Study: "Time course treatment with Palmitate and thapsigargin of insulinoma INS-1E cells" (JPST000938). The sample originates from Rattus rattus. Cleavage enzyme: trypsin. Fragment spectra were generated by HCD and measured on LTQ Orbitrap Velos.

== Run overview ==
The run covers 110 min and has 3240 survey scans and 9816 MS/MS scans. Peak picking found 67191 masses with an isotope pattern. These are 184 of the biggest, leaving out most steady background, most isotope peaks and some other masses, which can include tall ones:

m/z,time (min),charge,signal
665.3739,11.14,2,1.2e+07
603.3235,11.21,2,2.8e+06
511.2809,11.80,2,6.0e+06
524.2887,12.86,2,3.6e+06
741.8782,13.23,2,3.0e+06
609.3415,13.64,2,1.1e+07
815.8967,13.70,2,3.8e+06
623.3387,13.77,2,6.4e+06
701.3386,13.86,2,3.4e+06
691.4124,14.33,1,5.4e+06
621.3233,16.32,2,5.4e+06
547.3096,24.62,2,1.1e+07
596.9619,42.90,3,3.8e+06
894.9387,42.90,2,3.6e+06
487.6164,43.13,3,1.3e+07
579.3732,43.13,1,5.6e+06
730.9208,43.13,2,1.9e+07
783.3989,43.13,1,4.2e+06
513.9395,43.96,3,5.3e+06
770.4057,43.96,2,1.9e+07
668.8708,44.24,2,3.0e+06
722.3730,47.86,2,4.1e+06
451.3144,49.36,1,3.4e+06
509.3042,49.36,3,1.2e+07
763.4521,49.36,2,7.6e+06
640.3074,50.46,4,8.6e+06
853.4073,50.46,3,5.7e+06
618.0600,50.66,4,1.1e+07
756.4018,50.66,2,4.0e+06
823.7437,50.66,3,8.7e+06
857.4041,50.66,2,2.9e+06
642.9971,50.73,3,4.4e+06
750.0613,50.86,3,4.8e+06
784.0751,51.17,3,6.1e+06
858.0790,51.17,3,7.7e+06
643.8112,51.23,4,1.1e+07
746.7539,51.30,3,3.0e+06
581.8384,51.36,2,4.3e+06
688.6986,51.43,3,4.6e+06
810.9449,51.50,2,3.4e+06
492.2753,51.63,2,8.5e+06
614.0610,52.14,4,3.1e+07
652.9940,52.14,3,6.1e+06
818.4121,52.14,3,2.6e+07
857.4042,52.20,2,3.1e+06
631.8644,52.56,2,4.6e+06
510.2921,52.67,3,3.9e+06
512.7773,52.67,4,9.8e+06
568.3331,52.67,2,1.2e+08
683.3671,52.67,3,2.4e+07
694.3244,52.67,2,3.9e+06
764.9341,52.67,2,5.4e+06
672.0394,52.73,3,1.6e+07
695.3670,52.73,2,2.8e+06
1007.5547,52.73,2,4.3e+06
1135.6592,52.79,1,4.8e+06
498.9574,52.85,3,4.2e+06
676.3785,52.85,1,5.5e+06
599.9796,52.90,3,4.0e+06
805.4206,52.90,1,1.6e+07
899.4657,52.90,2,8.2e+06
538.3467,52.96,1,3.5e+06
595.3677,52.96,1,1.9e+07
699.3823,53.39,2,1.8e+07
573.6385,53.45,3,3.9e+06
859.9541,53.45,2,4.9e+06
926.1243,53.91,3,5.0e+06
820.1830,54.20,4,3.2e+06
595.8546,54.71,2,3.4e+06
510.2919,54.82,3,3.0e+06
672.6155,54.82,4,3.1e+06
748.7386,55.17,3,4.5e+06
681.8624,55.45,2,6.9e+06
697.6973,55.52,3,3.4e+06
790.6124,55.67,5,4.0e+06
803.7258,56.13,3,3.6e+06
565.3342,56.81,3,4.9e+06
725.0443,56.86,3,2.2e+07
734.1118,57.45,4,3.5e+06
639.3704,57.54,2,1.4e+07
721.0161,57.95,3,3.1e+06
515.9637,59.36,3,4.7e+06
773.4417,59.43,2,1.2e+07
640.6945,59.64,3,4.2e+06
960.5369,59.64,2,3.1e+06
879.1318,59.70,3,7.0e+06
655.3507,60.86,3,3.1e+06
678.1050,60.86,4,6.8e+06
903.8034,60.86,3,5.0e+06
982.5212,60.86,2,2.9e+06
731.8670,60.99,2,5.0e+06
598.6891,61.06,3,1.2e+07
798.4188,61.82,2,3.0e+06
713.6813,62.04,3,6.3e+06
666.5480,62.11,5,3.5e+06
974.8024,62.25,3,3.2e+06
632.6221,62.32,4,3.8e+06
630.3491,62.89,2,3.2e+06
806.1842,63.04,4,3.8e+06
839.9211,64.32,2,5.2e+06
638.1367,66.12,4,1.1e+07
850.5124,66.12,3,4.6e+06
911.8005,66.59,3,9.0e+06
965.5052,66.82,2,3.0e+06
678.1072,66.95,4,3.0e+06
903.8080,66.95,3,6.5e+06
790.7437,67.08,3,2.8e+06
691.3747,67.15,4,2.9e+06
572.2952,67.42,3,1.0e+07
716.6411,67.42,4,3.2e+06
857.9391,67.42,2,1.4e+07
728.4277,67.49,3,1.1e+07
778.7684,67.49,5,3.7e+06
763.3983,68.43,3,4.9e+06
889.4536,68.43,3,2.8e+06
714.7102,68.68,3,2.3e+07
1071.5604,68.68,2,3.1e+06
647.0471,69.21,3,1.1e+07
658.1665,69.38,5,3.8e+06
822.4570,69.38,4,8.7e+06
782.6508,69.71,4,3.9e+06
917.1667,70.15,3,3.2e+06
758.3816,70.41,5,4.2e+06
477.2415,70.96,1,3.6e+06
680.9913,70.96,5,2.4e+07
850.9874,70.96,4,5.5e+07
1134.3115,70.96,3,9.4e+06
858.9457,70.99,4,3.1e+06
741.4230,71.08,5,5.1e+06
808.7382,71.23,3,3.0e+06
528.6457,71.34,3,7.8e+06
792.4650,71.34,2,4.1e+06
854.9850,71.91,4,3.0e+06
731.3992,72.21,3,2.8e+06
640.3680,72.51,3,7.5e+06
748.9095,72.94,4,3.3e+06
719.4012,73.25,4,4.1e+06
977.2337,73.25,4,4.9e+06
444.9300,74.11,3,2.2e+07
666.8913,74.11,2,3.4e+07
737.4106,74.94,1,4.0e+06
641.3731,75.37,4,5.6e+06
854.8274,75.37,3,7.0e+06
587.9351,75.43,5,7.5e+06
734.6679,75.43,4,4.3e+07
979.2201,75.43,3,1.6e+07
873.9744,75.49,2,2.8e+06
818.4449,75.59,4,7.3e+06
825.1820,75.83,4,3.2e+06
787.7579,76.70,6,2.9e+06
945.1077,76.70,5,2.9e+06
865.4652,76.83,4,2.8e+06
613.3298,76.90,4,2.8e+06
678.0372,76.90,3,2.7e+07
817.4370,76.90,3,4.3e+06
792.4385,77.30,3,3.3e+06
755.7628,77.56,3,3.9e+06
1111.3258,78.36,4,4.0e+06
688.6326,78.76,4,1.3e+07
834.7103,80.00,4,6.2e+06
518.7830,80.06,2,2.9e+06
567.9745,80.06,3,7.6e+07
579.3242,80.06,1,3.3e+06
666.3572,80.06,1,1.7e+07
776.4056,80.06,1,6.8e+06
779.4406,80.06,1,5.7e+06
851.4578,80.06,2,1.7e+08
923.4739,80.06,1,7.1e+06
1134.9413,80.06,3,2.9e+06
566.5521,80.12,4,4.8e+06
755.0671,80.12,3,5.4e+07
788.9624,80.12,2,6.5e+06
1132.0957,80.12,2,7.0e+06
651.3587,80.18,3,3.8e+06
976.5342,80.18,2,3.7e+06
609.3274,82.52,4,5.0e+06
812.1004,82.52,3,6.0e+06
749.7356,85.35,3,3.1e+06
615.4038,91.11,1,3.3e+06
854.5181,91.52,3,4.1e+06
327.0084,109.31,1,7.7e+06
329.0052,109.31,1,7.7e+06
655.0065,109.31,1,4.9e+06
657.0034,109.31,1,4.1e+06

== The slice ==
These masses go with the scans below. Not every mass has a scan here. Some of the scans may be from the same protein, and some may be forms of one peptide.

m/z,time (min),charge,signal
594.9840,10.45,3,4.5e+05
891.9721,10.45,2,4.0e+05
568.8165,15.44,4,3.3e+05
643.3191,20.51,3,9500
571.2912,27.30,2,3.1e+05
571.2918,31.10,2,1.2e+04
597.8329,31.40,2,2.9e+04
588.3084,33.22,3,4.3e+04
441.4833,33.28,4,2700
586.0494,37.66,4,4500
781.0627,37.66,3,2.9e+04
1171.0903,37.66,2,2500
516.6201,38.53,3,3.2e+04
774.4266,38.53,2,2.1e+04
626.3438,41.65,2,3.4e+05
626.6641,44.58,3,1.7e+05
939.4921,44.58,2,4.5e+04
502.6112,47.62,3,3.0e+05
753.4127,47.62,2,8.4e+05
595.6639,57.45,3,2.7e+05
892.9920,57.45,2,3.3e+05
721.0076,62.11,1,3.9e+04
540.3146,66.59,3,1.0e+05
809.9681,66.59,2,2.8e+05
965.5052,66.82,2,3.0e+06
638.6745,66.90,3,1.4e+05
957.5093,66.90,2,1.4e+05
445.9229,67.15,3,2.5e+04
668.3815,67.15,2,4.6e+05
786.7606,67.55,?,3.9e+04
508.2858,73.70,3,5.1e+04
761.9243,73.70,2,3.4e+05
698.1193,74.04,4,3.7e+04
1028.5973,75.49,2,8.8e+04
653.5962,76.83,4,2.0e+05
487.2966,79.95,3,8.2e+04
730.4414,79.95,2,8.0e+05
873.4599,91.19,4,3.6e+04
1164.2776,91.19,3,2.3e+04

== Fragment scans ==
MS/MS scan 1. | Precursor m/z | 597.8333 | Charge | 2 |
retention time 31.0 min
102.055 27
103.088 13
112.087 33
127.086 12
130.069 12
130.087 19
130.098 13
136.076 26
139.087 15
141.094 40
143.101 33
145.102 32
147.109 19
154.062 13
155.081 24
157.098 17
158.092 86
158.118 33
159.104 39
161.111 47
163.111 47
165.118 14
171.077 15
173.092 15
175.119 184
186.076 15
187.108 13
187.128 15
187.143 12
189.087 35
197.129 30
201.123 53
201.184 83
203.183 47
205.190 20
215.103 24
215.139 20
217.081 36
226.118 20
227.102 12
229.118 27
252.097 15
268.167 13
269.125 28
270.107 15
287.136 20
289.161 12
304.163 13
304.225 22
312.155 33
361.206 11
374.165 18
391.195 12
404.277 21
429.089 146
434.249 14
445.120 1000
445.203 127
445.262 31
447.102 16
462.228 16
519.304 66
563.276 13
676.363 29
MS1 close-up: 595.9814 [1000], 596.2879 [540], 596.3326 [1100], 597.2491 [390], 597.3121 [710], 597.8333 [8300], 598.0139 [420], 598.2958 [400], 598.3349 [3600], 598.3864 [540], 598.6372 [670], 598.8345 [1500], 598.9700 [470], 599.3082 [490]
Fragment assignments: 102.06 Imm-E | 112.09 Imm-R-17 | 158.09 y1-17 | 175.12 y1 | 287.14 y2-17 | 304.16 y2 | 374.17 y3-17 | 391.20 y3 | 404.28 b1 | 445.20 y4-17 | 462.23 y4 | 519.30 b2 | 563.28 y5 | 676.36 y6
Best match: (itraq8)-VDLTASER [near certain, 99%]

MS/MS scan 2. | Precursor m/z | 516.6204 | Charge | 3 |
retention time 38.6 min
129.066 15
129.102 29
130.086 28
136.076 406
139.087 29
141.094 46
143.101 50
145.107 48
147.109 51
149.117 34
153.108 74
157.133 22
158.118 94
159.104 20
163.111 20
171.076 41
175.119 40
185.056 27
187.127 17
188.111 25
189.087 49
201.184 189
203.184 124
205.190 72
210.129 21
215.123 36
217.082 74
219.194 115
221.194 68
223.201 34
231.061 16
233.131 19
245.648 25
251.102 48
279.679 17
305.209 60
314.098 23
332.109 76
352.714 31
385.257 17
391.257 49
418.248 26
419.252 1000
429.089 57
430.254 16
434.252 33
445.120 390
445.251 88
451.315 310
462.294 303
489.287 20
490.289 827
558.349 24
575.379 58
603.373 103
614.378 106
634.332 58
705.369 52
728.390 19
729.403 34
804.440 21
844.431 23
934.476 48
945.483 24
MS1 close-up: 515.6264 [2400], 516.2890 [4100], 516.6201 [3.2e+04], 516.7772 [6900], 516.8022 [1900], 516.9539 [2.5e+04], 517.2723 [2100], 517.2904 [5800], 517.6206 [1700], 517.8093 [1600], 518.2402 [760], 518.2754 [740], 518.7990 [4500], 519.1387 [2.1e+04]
Fragment assignments: 136.08 Imm-Y | 189.09 internal TD-28 | 217.08 internal TD | 231.06 internal DD | 305.21 intact tag | 314.10 internal TDD-18 | 332.11 internal TDD | 391.26 a1 | 419.25 b1 | 451.32 y1 | 462.29 a2 | 490.29 b2 | 575.38 a3 | 603.37 b3 | 614.38 y2 | 729.40 y3 | 844.43 y4 | 934.48 b6 | 945.48 y5
Best match: (itraq8)-NAITDDYK(itraq8) [near certain, 99%]

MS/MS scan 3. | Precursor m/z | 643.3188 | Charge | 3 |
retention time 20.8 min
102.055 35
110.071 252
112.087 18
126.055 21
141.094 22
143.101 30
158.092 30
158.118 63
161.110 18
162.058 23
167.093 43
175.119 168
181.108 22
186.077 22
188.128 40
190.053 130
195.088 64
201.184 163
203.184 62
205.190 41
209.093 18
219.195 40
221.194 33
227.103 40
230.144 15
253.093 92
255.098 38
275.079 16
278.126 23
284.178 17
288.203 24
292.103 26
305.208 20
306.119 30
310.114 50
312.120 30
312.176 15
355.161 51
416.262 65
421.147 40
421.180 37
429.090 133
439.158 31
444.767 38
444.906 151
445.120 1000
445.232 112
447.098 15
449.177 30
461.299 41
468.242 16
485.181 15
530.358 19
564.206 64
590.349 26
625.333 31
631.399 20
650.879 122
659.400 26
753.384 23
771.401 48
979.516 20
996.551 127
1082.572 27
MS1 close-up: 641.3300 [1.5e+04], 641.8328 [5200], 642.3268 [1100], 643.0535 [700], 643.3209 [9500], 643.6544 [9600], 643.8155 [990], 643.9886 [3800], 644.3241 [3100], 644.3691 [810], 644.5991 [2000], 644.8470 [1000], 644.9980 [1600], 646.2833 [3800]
Fragment assignments: none
Best match: none found

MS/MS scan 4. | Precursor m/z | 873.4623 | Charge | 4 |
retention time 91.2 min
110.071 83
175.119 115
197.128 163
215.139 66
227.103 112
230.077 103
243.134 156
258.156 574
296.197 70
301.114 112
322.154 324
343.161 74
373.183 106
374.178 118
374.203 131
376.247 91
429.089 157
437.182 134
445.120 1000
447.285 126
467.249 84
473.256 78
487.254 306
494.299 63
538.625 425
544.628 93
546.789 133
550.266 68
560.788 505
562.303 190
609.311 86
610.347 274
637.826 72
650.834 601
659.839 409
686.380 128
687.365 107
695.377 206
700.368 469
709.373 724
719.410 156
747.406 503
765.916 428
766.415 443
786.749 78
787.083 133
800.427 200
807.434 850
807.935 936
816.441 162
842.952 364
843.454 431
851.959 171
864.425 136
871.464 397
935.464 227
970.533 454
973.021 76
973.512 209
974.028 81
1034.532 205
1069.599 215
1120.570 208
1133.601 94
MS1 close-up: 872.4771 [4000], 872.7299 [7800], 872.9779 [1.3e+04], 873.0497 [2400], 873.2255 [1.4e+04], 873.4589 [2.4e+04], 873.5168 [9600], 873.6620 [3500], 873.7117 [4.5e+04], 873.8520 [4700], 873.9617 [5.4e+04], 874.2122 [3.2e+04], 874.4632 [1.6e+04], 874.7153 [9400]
Fragment assignments: 110.07 Imm-H | 175.12 y1 | 197.13 internal LT-18 | 215.14 internal LT | 227.10 internal PE | 230.08 internal DN | 243.13 internal LE | 258.16 y2-64 | 301.11 internal DNA | 322.15 y2 | 343.16 internal IDN | 373.18 y3-64 | 374.20 b4^2 | 376.25 b1 | 437.18 y3 | 447.29 b2 | 487.25 b6^2 | 550.27 y4 | 560.79 b7^2 | 609.31 b8^2 | 610.35 b3 | 650.83 b9-18^2 | 659.84 b9^2 | 686.38 y6-64 | 700.37 b10-18^2 | 709.37 b10^2 | 719.41 a4 | 747.41 b4 | 765.92 b11^2 | 766.42 b11^2 13C | 800.43 y7-64 | 807.43 b12-18^2 | 807.94 b12-18^2 13C | 816.44 b12^2 | 842.95 b13-18^2 | 843.45 b13-18^2 13C | 851.96 b13^2 | 864.43 y7 | 871.46 y8-64 | 935.46 y8 | 970.53 y9-64 | 973.02 b15^2 | 973.51 b6 | 1034.53 y9 | 1069.60 y10-64 | 1120.57 b7 | 1133.60 y10
Best match: (itraq8)-AAYHPEFPTVLTALEIDNAVVANSLIDM(ox)R [near certain, 99%]

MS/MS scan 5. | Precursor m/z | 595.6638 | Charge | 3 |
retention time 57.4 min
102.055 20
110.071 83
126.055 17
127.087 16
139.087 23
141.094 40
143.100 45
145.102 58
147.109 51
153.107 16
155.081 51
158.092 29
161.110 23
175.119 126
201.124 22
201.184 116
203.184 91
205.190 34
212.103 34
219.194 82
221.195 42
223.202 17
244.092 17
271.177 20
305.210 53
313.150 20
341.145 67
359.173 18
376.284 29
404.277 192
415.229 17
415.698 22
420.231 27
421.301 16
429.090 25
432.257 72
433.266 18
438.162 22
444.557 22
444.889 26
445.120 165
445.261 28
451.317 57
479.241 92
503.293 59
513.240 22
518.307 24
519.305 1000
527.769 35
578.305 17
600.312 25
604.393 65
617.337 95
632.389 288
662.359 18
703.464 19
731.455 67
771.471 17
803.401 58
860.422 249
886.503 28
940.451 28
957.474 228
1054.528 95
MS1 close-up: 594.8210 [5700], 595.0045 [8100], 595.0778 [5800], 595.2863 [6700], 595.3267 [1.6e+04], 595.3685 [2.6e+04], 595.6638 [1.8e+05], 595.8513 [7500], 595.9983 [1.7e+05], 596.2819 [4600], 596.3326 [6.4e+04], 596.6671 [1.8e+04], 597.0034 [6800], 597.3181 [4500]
Fragment assignments: 102.06 Imm-E | 127.09 internal PG-28 | 155.08 internal PG | 158.09 y1-17 | 175.12 y1 | 201.12 internal SL | 212.10 internal PGG | 244.09 internal EN | 271.18 y2-17 | 305.21 intact tag | 341.15 internal PGGE | 376.28 a1 | 404.28 b1 | 415.23 y4-17 | 432.26 y4 | 433.27 y4 13C | 479.24 y10^2 | 503.29 y5 | 519.31 b2 | 527.77 y11^2 | 600.31 y6-17 | 604.39 a3 | 617.34 y6 | 632.39 b3 | 703.46 a4 | 731.46 b4 | 803.40 y8 | 860.42 y9 | 940.45 y10-17 | 957.47 y10 | 1054.53 y11
Best match: (itraq8)-VDIVPPGGENAGSLR [near certain, 99%]

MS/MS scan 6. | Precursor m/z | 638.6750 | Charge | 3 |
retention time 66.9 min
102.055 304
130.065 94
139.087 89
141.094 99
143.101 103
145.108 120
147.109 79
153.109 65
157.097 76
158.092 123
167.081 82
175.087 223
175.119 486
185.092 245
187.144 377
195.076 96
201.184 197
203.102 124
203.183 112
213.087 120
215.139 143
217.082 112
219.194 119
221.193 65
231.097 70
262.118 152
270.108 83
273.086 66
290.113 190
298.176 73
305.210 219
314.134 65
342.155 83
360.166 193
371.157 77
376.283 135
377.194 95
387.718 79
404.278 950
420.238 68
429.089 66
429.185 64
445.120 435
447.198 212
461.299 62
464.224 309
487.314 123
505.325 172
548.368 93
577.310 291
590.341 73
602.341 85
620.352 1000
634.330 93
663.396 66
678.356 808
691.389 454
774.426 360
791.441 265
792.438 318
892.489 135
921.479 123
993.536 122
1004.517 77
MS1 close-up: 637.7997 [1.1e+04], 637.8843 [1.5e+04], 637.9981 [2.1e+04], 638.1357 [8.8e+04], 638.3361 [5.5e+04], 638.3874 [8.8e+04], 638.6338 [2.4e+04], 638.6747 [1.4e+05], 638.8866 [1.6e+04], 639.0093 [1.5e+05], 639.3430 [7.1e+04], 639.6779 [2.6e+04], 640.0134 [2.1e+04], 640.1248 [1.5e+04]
Fragment assignments: 102.06 Imm-E | 158.09 y1-17 | 175.12 y1 | 185.09 internal TT-18 | 187.14 internal TI-28 | 203.10 internal TT | 213.09 internal TE-18 | 215.14 internal TI | 217.08 internal TD | 231.10 internal TE | 262.12 internal SW(ox)-28 | 290.11 internal SW(ox) | 305.21 intact tag | 360.17 y2-17 | 376.28 a1 | 377.19 y2 | 404.28 b1 | 447.20 y3-17 | 464.22 y3 | 487.31 b2-18 | 505.33 b2 | 577.31 y4 | 602.34 b3-18 | 620.35 b3 | 663.40 a4 | 678.36 y5 | 691.39 b4 | 774.43 b5-18 | 791.44 y6 | 792.44 b5 | 892.49 y7 | 921.48 b6 | 993.54 y8 | 1004.52 b7-18
Best match: (itraq8)-VTDATETTITISW(ox)R [very likely, 90%]

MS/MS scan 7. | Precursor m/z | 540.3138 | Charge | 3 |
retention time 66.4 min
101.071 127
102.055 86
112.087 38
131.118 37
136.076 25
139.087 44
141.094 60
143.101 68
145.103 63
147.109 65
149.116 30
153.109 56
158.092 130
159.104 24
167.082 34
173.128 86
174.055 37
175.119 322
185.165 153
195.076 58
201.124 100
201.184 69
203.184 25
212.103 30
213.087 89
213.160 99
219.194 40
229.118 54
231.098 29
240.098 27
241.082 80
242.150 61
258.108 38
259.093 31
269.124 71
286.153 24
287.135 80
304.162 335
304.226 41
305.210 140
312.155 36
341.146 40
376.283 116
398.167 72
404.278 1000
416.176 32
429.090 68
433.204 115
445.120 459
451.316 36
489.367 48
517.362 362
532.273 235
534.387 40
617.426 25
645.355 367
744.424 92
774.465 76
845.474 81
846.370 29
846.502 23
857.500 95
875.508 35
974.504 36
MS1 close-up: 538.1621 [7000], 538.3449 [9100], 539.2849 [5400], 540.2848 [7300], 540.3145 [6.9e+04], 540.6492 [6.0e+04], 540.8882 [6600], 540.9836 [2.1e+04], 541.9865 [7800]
Fragment assignments: 101.07 Imm-Q | 102.06 Imm-E | 112.09 Imm-R-17 | 158.09 y1-17 | 173.13 internal TV-28 | 175.12 y1 | 185.17 internal VL-28 | 201.12 internal TV | 213.09 internal ET-18 | 213.16 internal VL | 229.12 internal VE | 231.10 internal ET | 240.10 internal QE-18 | 241.08 internal EE-18 | 242.15 internal LQ | 258.11 internal QE | 259.09 internal EE | 286.15 y2-18 | 287.14 y2-17 | 304.16 y2 | 305.21 intact tag | 376.28 a1 | 404.28 b1 | 416.18 y3-17 | 433.20 y3 | 489.37 a2 | 517.36 b2 | 532.27 y4 | 617.43 a3 | 645.36 y5 | 744.42 y6 | 774.47 b4 | 845.47 y7 | 857.50 b5-18 | 875.51 b5 | 974.50 y8
Best match: (itraq8)-VLQETVLVEER [near certain, 99%]

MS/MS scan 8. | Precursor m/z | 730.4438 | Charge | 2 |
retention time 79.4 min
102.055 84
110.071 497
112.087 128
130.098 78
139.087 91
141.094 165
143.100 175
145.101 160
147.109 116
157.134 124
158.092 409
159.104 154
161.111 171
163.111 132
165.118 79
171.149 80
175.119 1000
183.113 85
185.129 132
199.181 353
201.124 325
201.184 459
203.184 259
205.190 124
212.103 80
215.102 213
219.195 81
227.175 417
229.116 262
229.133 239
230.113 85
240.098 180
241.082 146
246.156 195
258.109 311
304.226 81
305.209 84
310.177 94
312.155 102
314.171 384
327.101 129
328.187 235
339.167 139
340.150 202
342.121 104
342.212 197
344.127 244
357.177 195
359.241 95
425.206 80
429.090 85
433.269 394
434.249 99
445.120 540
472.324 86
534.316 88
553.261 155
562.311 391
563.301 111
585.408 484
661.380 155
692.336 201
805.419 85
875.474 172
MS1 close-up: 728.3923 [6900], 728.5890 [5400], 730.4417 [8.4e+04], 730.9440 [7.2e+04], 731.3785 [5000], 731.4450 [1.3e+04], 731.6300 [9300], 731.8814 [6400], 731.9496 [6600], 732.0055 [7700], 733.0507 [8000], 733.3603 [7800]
Fragment assignments: 102.06 Imm-E | 112.09 Imm-R-17 | 158.09 y1-17 | 175.12 y1 | 229.13 y2-17 | 246.16 y2 | 305.21 intact tag | 310.18 internal EVV-18 | 314.17 internal VVD | 328.19 internal EVV | 342.21 y3-17 | 359.24 y3 | 433.27 b1 | 472.32 y4 | 534.32 a2 | 562.31 b2 | 585.41 y5 | 661.38 b3 | 875.47 b5
Best match: (itraq8)-QEVVDLLLAR [near certain, 99%]

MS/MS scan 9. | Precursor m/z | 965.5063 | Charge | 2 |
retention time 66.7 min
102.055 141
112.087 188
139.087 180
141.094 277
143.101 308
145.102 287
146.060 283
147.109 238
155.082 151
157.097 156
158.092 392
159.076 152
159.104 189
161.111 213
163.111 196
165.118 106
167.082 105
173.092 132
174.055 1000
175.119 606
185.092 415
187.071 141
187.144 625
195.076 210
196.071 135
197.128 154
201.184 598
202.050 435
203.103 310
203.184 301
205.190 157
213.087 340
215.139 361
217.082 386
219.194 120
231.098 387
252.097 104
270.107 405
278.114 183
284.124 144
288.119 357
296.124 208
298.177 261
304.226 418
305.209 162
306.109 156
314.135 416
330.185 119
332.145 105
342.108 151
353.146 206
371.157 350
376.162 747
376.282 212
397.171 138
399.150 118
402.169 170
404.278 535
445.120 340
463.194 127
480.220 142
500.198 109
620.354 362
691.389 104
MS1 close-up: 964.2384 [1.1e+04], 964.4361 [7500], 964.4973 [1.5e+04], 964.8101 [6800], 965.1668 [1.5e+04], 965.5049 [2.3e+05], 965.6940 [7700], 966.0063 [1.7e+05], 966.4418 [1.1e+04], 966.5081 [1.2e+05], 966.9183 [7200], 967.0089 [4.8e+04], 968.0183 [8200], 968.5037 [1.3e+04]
Fragment assignments: 102.06 Imm-E | 112.09 Imm-R-17 | 158.09 y1-17 | 175.12 y1 | 305.21 intact tag | 376.16 y2-17 | 376.28 a1 | 404.28 b1 | 463.19 y3-17 | 480.22 y3 | 620.35 b3 | 691.39 b4
Best match: (itraq8)-VTDATETTITISW(diox)R [toss-up, 40%]

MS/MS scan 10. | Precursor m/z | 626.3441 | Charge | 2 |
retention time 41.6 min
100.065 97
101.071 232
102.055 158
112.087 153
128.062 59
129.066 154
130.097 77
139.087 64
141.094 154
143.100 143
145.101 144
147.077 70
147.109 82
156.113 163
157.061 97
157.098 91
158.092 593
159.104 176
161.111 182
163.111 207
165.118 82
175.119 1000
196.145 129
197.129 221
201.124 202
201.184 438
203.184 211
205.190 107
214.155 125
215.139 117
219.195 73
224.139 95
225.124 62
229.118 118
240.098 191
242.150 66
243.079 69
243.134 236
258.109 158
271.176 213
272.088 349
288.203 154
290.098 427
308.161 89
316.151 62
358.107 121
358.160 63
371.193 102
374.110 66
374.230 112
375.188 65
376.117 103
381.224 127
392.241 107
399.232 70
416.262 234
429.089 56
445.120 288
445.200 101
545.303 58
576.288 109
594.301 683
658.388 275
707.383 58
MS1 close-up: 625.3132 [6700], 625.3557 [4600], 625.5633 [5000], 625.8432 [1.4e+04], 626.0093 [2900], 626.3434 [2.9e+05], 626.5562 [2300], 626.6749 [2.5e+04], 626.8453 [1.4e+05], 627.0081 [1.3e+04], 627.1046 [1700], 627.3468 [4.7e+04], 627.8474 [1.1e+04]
Fragment assignments: 101.07 Imm-Q | 102.06 Imm-E | 112.09 Imm-R-17 | 158.09 y1-17 | 175.12 y1 | 271.18 y2-17 | 288.20 y2 | 316.15 internal SDL | 358.16 internal DLE | 371.19 internal LEQ | 392.24 b1 | 399.23 y3-17 | 416.26 y3 | 545.30 y4 | 576.29 b3-18 | 594.30 b3 | 658.39 y5 | 707.38 b4
Best match: (itraq8)-SSDLEQLR [near certain, 99%]

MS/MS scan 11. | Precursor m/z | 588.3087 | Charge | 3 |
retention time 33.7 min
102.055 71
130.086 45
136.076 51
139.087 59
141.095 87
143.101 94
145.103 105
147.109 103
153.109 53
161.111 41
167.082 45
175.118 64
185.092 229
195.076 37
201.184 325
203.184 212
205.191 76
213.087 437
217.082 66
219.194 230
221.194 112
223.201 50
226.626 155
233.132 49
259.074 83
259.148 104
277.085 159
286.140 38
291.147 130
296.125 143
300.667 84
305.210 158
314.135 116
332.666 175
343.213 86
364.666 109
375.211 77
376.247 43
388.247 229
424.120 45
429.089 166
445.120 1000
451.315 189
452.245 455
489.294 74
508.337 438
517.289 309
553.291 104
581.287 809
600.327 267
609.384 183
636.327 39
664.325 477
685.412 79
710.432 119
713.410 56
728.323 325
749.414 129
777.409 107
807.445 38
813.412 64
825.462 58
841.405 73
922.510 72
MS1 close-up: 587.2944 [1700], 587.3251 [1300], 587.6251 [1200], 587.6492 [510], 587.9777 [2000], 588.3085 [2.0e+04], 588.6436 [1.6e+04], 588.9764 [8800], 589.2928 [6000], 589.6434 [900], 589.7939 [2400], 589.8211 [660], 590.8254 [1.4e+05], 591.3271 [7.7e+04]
Fragment assignments: 102.06 Imm-E | 296.13 internal PDT-18 | 305.21 intact tag | 314.14 internal PDT | 451.32 y1 | 452.25 b1 | 508.34 y2 | 517.29 b2-64 | 553.29 a2 | 581.29 b2 | 609.38 y3 | 664.33 b3-64 | 710.43 y4 | 728.32 b3 | 777.41 b4-64 | 807.45 y5-18 | 813.41 a4 | 825.46 y5 | 841.41 b4 | 922.51 y6
Best match: (itraq8)-M(ox)EM(ox)LPDTTGK(itraq8) [near certain, 99%]

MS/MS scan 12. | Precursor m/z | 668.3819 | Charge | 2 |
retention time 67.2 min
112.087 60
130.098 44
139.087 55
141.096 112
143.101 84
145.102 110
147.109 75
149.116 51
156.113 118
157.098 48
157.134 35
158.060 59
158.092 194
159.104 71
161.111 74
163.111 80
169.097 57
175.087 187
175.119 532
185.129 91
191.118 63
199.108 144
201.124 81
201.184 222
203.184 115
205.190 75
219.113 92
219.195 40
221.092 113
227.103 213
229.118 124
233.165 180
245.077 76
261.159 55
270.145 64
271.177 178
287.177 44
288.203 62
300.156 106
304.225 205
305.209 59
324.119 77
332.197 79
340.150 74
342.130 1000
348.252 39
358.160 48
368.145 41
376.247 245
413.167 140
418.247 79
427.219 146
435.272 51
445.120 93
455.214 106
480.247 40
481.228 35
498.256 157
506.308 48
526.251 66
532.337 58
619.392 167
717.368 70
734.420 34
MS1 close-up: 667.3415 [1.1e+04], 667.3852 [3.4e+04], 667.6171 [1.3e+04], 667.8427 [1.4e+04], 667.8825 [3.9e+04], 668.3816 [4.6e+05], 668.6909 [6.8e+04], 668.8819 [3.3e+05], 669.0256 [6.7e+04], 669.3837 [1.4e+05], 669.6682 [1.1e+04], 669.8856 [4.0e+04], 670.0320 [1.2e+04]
Fragment assignments: 112.09 Imm-R-17 | 158.09 y1-17 | 175.12 y1 | 271.18 y2-17 | 288.20 y2 | 300.16 internal DLA | 305.21 intact tag | 324.12 internal PED-18 | 332.20 internal LAF | 340.15 internal EDL-18 | 342.13 internal PED | 348.25 a1 | 358.16 internal EDL | 376.25 b1 | 418.25 y3-17 | 435.27 y3 | 455.21 internal PEDL | 506.31 y4 | 526.25 internal PEDLA | 619.39 y5 | 717.37 b4 | 734.42 y6
Best match: (itraq8)-APEDLAFLR [near certain, 99%]

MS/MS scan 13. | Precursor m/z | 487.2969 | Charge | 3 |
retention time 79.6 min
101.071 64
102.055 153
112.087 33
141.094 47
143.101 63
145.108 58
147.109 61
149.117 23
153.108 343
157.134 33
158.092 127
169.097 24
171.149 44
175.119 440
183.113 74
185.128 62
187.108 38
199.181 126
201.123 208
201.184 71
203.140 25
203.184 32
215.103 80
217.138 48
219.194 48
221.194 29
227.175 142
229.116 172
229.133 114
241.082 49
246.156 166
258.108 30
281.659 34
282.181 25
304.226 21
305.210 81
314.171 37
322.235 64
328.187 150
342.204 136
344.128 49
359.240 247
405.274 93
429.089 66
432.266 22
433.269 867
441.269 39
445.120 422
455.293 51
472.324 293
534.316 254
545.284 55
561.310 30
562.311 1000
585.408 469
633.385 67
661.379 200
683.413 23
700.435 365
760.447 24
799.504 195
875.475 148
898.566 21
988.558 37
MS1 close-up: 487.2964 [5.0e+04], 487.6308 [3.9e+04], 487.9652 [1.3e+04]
Same neutral mass as scan 8, at another charge and at about the same time. The peaks in common include scan 8's b2, b3, b5, y1, y2, y3, y4 and y5.
Fragment assignments: 101.07 Imm-Q | 102.06 Imm-E | 112.09 Imm-R-17 | 157.13 internal LA-28 | 158.09 y1-17 | 175.12 y1 | 185.13 internal LA | 187.11 internal VD-28 | 199.18 internal LL-28 | 201.12 internal EV-28 | 215.10 internal VD | 227.18 internal LL | 229.12 internal EV | 229.13 y2-17 | 246.16 y2 | 305.21 intact tag | 314.17 internal VVD | 328.19 internal EVV | 342.20 internal DLL | 359.24 y3 | 405.27 a1 | 433.27 b1 | 441.27 y8-17^2 | 455.29 y4-17 | 472.32 y4 | 534.32 a2 | 545.28 b2-17 | 562.31 b2 | 585.41 y5 | 633.39 a3 | 661.38 b3 | 683.41 y6-17 | 700.44 y6 | 760.45 b4 | 799.50 y7 | 875.48 b5 | 898.57 y8 | 988.56 b6
Best match: (itraq8)-QEVVDLLLAR [near certain, 99%]

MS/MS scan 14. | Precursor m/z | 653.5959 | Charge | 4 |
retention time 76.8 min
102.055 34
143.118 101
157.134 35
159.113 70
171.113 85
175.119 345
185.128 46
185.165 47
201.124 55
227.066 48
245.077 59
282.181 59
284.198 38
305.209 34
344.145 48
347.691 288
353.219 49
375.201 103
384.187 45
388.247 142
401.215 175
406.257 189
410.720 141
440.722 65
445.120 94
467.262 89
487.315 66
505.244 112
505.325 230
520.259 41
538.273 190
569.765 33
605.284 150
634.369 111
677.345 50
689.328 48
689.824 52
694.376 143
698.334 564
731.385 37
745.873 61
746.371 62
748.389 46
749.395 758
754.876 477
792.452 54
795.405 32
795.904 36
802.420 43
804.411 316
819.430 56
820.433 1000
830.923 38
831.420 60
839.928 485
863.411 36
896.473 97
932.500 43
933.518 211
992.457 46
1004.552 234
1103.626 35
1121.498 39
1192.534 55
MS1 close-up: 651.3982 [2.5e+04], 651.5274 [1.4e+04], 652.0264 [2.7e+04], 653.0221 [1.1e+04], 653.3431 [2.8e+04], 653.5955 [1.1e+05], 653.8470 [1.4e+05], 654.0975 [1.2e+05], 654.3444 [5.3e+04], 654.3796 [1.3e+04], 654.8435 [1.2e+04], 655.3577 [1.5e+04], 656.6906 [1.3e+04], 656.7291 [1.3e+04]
Fragment assignments: 102.06 Imm-E | 143.12 internal AV-28 | 157.13 internal AI-28 | 171.11 internal AV | 175.12 y1 | 185.13 internal AI | 201.12 internal LS | 227.07 internal ED-18 | 245.08 internal ED | 284.20 internal IAV | 305.21 intact tag | 344.15 internal VED | 347.69 y5^2 | 384.19 y3-17 | 401.22 y3 | 406.26 b1 | 440.72 y7^2 | 487.32 b2-18 | 505.24 y8^2 | 505.33 b2 | 520.26 y4-18 | 538.27 y4 | 569.77 y9^2 | 605.28 y10^2 | 634.37 b3 | 677.35 y5-17 | 689.33 y12-18^2 | 689.82 y12-17^2 | 694.38 y5 | 698.33 y12^2 | 731.39 b4-18 | 745.87 y13-18^2 | 746.37 y13-18^2 13C | 749.40 b4 | 754.88 y13^2 | 795.41 y14-18^2 | 795.90 y14-17^2 | 802.42 b5-18 | 804.41 y14^2 | 820.43 b5 | 830.92 y15-18^2 | 831.42 y15-17^2 | 839.93 y15^2 | 863.41 y7-17 | 896.47 y16^2 | 933.52 b6 | 992.46 y8-17 | 1004.55 b7 | 1103.63 b8 | 1121.50 y9-17 | 1192.53 y10-17
Best match: (itraq8)-TVEDAIAVLSVAEEADRHPER [near certain, 99%]

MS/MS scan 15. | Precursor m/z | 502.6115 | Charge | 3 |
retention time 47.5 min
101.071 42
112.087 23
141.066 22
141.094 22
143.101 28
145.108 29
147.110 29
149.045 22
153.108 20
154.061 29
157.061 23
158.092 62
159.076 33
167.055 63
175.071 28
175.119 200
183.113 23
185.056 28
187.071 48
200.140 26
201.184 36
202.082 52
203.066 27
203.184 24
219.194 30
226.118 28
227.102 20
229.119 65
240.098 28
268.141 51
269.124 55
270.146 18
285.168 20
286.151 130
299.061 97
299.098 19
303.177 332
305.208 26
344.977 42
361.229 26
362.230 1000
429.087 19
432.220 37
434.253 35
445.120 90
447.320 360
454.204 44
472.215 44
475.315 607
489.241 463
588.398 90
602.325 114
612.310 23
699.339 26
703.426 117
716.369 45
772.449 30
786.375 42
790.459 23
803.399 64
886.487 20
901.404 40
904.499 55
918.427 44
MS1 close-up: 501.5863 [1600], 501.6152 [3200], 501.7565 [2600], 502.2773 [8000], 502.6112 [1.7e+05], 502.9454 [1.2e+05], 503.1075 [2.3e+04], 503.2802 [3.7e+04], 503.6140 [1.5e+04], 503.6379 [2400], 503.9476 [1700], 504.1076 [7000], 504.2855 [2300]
Fragment assignments: 101.07 Imm-Q | 112.09 Imm-R-17 | 158.09 y1-17 | 159.08 internal GE-28 | 175.07 internal DS-28 | 175.12 y1 | 185.06 internal DS-18 | 187.07 internal GE | 202.08 internal SN | 203.07 internal DS | 229.12 internal ID | 285.17 y2-18 | 286.15 y2-17 | 303.18 y2 | 305.21 intact tag | 362.23 b1 | 432.22 y3 | 447.32 a2 | 472.22 y4-17 | 475.32 b2 | 489.24 y4 | 588.40 b3 | 602.33 y5 | 699.34 y6-17 | 703.43 b4 | 716.37 y6 | 772.45 b5-18 | 786.38 y7-17 | 790.46 b5 | 803.40 y7 | 886.49 b6-18 | 901.40 y8-17 | 904.50 b6 | 918.43 y8
Best match: (itraq8)-GIIDSNIGEQR [near certain, 99%]

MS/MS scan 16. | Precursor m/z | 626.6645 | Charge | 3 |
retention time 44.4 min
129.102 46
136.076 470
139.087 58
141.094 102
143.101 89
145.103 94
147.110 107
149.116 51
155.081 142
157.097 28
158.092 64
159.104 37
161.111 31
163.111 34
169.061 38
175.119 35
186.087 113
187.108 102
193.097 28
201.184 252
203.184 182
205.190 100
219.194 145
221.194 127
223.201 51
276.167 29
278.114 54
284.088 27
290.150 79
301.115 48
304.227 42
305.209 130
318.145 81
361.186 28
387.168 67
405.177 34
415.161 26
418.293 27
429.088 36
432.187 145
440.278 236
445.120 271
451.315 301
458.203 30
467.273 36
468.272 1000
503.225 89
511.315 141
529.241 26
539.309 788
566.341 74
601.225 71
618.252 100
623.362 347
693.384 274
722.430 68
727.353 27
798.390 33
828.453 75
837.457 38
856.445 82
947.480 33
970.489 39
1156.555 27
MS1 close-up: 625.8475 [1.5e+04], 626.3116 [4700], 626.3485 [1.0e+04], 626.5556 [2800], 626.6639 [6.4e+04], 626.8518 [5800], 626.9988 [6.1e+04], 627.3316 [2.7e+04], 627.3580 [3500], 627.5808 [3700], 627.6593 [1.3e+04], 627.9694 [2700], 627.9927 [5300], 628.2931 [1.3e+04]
Fragment assignments: 129.10 internal VG-28 | 136.08 Imm-Y | 155.08 internal PG | 157.10 internal VG | 158.09 internal NA-28 | 186.09 internal NA | 278.11 internal YN | 301.12 internal NAD | 305.21 intact tag | 318.15 internal PGY | 432.19 internal PGYN | 440.28 a1 | 451.32 y1 | 468.27 b1 | 503.23 internal PGYNA | 511.32 a2 | 539.31 b2 | 566.34 y2 | 618.25 internal PGYNAD | 623.36 y3 | 693.38 b4 | 722.43 y4 | 828.45 a5 | 837.46 y5 | 856.45 b5 | 970.49 b6 | 1156.56 b8
Best match: (itraq8)-YAPGYNADVGDK(itraq8) [near certain, 99%]

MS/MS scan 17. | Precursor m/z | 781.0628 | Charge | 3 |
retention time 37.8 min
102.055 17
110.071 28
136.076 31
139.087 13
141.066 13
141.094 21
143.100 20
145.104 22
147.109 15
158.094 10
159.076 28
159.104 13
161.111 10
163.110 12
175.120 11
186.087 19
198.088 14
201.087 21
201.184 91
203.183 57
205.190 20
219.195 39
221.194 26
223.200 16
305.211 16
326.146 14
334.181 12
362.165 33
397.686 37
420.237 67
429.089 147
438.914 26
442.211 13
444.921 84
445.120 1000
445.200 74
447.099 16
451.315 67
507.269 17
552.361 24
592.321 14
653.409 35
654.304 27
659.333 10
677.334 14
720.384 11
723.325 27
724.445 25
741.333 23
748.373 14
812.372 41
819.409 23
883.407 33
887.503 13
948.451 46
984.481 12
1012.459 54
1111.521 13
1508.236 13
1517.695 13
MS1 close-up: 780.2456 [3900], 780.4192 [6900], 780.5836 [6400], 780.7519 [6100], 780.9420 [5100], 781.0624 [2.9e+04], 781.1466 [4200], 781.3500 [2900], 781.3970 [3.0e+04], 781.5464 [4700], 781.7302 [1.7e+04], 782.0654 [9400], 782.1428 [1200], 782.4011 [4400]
Fragment assignments: 102.06 Imm-E | 136.08 Imm-Y | 305.21 intact tag | 420.24 b1 | 451.32 y1 | 507.27 b2 | 552.36 y2 | 653.41 y3 | 654.30 b3 | 677.33 b4-64 | 723.33 b4-18 | 724.45 y4 | 741.33 b4 | 748.37 b5-64 | 812.37 b5 | 819.41 b6-64 | 883.41 b6 | 887.50 y5 | 948.45 b7-64 | 1111.52 b8
Best match: (itraq8)-DSM(ox)SAAEVGTGQYATTK(itraq8) [near certain, 99%]

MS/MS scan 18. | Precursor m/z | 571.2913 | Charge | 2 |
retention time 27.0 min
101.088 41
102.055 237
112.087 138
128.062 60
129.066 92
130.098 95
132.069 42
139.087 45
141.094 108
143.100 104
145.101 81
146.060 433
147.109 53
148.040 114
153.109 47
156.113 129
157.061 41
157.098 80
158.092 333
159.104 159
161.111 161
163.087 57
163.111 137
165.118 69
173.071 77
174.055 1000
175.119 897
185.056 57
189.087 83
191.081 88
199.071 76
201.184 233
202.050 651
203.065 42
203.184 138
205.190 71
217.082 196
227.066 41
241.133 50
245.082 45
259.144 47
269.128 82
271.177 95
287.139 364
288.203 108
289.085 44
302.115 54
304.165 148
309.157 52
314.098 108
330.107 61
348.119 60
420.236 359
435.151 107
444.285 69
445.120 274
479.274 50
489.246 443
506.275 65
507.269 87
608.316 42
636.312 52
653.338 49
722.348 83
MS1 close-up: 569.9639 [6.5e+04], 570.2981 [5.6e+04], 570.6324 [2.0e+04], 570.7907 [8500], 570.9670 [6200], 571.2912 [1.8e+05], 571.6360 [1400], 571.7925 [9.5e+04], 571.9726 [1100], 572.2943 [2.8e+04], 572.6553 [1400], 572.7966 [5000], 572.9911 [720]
Fragment assignments: 102.06 Imm-E | 112.09 Imm-R-17 | 158.09 y1-17 | 175.12 y1 | 271.18 y2-17 | 288.20 y2 | 309.16 y5-18^2 | 330.11 internal EAM(ox)-18 | 348.12 internal EAM(ox) | 420.24 b1 | 435.15 internal SEAM(ox) | 479.27 a2 | 506.28 y4 | 507.27 b2 | 608.32 a3 | 636.31 b3 | 722.35 y6
Best match: (itraq8)-DSEAM(ox)LR [likely, 80%]

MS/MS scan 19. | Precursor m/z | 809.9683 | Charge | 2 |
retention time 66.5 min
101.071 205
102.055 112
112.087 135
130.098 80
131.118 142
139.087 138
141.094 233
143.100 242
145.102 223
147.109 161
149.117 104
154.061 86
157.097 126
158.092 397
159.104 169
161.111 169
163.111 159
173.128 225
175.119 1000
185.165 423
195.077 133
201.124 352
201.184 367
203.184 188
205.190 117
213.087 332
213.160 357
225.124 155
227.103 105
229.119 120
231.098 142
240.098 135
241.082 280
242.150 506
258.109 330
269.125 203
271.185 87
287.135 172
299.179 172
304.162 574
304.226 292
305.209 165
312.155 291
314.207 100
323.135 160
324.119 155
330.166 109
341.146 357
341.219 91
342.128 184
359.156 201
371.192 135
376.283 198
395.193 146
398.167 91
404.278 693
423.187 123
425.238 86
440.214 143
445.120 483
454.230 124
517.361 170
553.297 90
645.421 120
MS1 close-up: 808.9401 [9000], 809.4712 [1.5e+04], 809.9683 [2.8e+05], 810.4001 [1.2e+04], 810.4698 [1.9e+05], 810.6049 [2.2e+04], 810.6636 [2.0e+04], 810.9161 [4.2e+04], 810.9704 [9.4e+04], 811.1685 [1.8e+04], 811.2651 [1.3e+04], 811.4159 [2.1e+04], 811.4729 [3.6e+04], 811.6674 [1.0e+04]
Same neutral mass as scan 7, in a different charge state and at about the same time. Recurring here: that scan's b1, b2, y1 and y2.
Fragment assignments: 101.07 Imm-Q | 102.06 Imm-E | 112.09 Imm-R-17 | 158.09 y1-17 | 175.12 y1 | 287.14 y2-17 | 304.16 y2 | 305.21 intact tag | 312.16 internal ETV-18 | 314.21 internal TVL | 330.17 internal ETV | 341.15 internal QET-18 | 359.16 internal QET | 371.19 internal LQE | 376.28 a1 | 404.28 b1 | 517.36 b2 | 645.42 b3
Best match: (itraq8)-VLQETVLVEER [near certain, 99%]

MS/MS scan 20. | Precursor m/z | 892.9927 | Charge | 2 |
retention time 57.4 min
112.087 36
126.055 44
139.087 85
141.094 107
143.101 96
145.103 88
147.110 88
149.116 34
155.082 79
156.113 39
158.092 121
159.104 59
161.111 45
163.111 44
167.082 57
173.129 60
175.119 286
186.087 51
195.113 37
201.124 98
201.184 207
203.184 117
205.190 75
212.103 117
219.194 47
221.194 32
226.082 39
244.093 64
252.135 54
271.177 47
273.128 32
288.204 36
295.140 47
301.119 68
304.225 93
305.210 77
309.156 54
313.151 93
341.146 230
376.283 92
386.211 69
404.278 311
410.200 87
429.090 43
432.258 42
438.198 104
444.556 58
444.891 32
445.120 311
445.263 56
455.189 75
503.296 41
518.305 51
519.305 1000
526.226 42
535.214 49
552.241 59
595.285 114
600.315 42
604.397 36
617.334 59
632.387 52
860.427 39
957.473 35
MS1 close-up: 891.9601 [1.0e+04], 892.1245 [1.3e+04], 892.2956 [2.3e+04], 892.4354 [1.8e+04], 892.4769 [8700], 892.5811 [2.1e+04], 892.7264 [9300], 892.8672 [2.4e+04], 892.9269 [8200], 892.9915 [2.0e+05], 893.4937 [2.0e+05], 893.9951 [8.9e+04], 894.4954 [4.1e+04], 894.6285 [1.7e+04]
Same neutral mass as scan 5, at another charge and at about the same time. The peaks in common include that scan's b2, b3, y1, y4, y5, y6, y9 and y10.
Fragment assignments: 112.09 Imm-R-17 | 158.09 y1-17 | 175.12 y1 | 212.10 internal PGG | 226.08 internal GGE-18 | 244.09 internal GGE | 252.14 internal PPG | 271.18 y2-17 | 288.20 y2 | 301.12 internal GEN | 305.21 intact tag | 309.16 internal PPGG | 341.15 internal PGGE | 376.28 a1 | 404.28 b1 | 432.26 y4 | 438.20 internal PPGGE | 455.19 internal PGGEN | 503.30 y5 | 519.31 b2 | 526.23 internal PGGENA | 552.24 internal PPGGEN | 600.32 y6-17 | 604.40 a3 | 617.33 y6 | 632.39 b3 | 860.43 y9 | 957.47 y10
Best match: (itraq8)-VDIVPPGGENAGSLR [near certain, 99%]

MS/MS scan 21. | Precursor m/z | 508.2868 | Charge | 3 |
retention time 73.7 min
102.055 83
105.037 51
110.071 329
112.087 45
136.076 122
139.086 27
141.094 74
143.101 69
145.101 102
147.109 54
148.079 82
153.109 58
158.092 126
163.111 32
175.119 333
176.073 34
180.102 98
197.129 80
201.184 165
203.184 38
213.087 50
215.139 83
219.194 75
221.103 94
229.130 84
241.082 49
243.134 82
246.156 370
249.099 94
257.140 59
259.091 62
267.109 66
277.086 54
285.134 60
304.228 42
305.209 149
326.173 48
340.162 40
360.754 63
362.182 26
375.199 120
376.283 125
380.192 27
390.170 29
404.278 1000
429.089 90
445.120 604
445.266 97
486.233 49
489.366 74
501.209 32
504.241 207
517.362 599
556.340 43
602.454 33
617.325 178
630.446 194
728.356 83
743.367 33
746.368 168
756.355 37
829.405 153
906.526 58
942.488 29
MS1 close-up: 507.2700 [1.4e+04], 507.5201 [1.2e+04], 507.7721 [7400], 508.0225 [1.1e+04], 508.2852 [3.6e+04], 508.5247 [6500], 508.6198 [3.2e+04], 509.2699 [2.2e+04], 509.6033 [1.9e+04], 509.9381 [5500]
Fragment assignments: 102.06 Imm-E | 112.09 Imm-R-17 | 158.09 y1-17 | 175.12 y1 | 215.14 internal EL-28 | 229.13 y2-17 | 241.08 internal EE-18 | 243.13 internal EL | 246.16 y2 | 259.09 internal EE | 277.09 internal M(ox)E | 305.21 intact tag | 375.20 y3 | 376.28 a1 | 390.17 internal LM(ox)E | 404.28 b1 | 486.23 y4-18 | 489.37 a2 | 504.24 y4 | 517.36 b2 | 602.45 a3 | 617.33 y5 | 630.45 b3 | 728.36 y6-18 | 746.37 y6 | 829.41 y7-64 | 906.53 b5 | 942.49 y8-64
Best match: (itraq8)-VLLM(ox)ELEEAR [near certain, 99%]

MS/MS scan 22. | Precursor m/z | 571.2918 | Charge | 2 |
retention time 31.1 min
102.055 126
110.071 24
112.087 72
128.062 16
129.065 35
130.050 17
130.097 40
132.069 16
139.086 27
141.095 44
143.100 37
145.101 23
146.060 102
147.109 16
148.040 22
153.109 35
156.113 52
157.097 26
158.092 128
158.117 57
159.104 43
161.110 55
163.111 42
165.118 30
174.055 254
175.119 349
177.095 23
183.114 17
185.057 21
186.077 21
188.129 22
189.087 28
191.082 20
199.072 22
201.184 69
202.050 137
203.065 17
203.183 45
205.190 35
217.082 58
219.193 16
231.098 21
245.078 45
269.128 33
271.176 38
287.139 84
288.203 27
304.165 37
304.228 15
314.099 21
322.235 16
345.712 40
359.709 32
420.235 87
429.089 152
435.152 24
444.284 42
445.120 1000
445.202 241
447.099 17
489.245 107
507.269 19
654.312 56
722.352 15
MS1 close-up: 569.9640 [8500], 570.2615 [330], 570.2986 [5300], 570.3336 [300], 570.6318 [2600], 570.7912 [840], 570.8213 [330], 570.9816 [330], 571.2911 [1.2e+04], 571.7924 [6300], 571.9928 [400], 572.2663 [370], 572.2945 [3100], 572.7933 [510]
Fragment assignments: 102.06 Imm-E | 112.09 Imm-R-17 | 158.09 y1-17 | 175.12 y1 | 271.18 y2-17 | 288.20 y2 | 420.24 b1 | 507.27 b2 | 722.35 y6
Best match: (itraq8)-DSEAM(ox)LR [likely, 75%]

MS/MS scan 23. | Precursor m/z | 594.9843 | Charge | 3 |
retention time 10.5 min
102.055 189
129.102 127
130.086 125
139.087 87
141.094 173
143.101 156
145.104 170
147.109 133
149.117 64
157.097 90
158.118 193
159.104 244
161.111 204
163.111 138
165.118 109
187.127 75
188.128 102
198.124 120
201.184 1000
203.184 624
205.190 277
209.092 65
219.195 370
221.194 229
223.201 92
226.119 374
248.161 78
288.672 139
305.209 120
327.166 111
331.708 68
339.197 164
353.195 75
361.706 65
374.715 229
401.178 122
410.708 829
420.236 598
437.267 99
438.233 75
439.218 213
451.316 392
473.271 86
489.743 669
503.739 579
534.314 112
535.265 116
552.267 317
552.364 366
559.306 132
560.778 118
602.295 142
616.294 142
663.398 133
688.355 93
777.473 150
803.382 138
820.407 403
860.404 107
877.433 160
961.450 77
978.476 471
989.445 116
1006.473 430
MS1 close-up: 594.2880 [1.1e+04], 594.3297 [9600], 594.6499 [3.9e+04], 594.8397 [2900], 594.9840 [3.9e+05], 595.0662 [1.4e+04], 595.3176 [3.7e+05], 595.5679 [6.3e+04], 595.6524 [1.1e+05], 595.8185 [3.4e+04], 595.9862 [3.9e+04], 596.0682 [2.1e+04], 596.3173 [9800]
Fragment assignments: 102.06 Imm-E | 198.12 internal PQ-28 | 226.12 internal PQ | 288.67 b2^2 | 305.21 intact tag | 327.17 internal PQT | 331.71 y3-18^2 | 353.20 b3^2 | 401.18 internal RED | 410.71 b4^2 | 420.24 b1 | 439.22 b5^2 | 451.32 y1 | 473.27 y6-18^2 | 503.74 b6^2 | 552.27 b7^2 | 552.36 y2 | 559.31 b2-17 | 616.29 b8^2 | 663.40 y3-17 | 688.36 b3-17 | 777.47 y4 | 803.38 b4-17 | 820.41 b4 | 860.40 b5-17 | 877.43 b5 | 978.48 a6 | 989.45 b6-17 | 1006.47 b6
Best match: (itraq8)-DREDGEPQTK(itraq8) [near certain, 99%]

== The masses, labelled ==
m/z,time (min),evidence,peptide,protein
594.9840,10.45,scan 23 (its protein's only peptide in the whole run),(itraq8)-DREDGEPQTK(itraq8),Ccdc12 (rests on one peptide)
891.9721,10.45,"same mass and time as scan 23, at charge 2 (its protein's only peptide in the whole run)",(itraq8)-DREDGEPQTK(itraq8),Ccdc12 (rests on one peptide)
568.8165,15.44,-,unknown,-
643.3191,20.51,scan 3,unknown,-
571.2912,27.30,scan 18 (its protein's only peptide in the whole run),(itraq8)-DSEAM(ox)LR (uncertain),"Spg11, if the peptide is right (rests on one peptide)"
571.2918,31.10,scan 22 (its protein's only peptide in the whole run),(itraq8)-DSEAM(ox)LR (uncertain),"Spg11, if the peptide is right (rests on one peptide)"
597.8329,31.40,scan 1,(itraq8)-VDLTASER,Gprin1
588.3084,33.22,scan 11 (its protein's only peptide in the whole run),(itraq8)-M(ox)EM(ox)LPDTTGK(itraq8),Synpo2 (rests on one peptide)
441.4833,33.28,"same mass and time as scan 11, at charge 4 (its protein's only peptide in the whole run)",(itraq8)-M(ox)EM(ox)LPDTTGK(itraq8),Synpo2 (rests on one peptide)
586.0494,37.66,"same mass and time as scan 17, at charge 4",(itraq8)-DSM(ox)SAAEVGTGQYATTK(itraq8),Epb41l3
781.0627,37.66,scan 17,(itraq8)-DSM(ox)SAAEVGTGQYATTK(itraq8),Epb41l3
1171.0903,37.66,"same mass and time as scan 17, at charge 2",(itraq8)-DSM(ox)SAAEVGTGQYATTK(itraq8),Epb41l3
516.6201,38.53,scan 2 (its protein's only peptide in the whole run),(itraq8)-NAITDDYK(itraq8),Mapkapk2 (rests on one peptide)
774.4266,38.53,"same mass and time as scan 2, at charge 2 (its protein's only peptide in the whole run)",(itraq8)-NAITDDYK(itraq8),Mapkapk2 (rests on one peptide)
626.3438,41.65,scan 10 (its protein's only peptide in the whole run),(itraq8)-SSDLEQLR,Slc30a9 (rests on one peptide)
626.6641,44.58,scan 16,(itraq8)-YAPGYNADVGDK(itraq8),Ndufa10
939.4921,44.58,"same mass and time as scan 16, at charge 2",(itraq8)-YAPGYNADVGDK(itraq8),Ndufa10
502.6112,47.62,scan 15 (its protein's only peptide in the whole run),(itraq8)-GIIDSNIGEQR,Atp2b4 (rests on one peptide)
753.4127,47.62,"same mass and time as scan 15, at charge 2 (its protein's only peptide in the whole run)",(itraq8)-GIIDSNIGEQR,Atp2b4 (rests on one peptide)
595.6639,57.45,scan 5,(itraq8)-VDIVPPGGENAGSLR,Gprin1
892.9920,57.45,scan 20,(itraq8)-VDIVPPGGENAGSLR,Gprin1
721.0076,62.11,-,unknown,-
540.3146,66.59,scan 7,(itraq8)-VLQETVLVEER,Epb41l3
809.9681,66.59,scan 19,(itraq8)-VLQETVLVEER,Epb41l3
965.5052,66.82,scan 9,(itraq8)-VTDATETTITISW(diox)R (only a guess),"Fn1, if the peptide is right"
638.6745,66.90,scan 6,(itraq8)-VTDATETTITISW(ox)R,Fn1
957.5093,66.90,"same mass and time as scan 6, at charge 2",(itraq8)-VTDATETTITISW(ox)R,Fn1
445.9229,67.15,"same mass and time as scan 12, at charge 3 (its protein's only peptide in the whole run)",(itraq8)-APEDLAFLR,Mogs (rests on one peptide)
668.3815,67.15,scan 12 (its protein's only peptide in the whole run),(itraq8)-APEDLAFLR,Mogs (rests on one peptide)
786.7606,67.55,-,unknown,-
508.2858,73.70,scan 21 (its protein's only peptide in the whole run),(itraq8)-VLLM(ox)ELEEAR,Tpr (rests on one peptide)
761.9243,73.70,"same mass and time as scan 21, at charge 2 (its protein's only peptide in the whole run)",(itraq8)-VLLM(ox)ELEEAR,Tpr (rests on one peptide)
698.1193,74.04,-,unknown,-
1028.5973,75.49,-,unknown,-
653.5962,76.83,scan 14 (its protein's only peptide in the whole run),(itraq8)-TVEDAIAVLSVAEEADRHPER,Ccdc124 (rests on one peptide)
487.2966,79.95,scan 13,(itraq8)-QEVVDLLLAR,Ankhd1
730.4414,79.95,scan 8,(itraq8)-QEVVDLLLAR,Ankhd1
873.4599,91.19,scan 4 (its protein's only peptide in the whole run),(itraq8)-AAYHPEFPTVLTALEIDNAVVANSLIDM(ox)R,Smc6 (rests on one peptide)
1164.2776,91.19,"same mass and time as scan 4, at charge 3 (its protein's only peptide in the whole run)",(itraq8)-AAYHPEFPTVLTALEIDNAVVANSLIDM(ox)R,Smc6 (rests on one peptide)

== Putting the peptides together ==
- Scans 1, 5 and 20: 2 peptides of G protein-regulated inducer of neurite outgrowth 1 (Gprin1, A0A8I6AJM0, Rattus norvegicus). These scans cover residues 172-186 and 510-517 of its 914 residues.
- Scans 7, 17 and 19: 2 peptides of Erythrocyte membrane protein band 4.1-like 3 (Epb41l3, A6KF70, Rattus norvegicus). These scans cover residues 462-478 and 867-877 of its 1105 residues.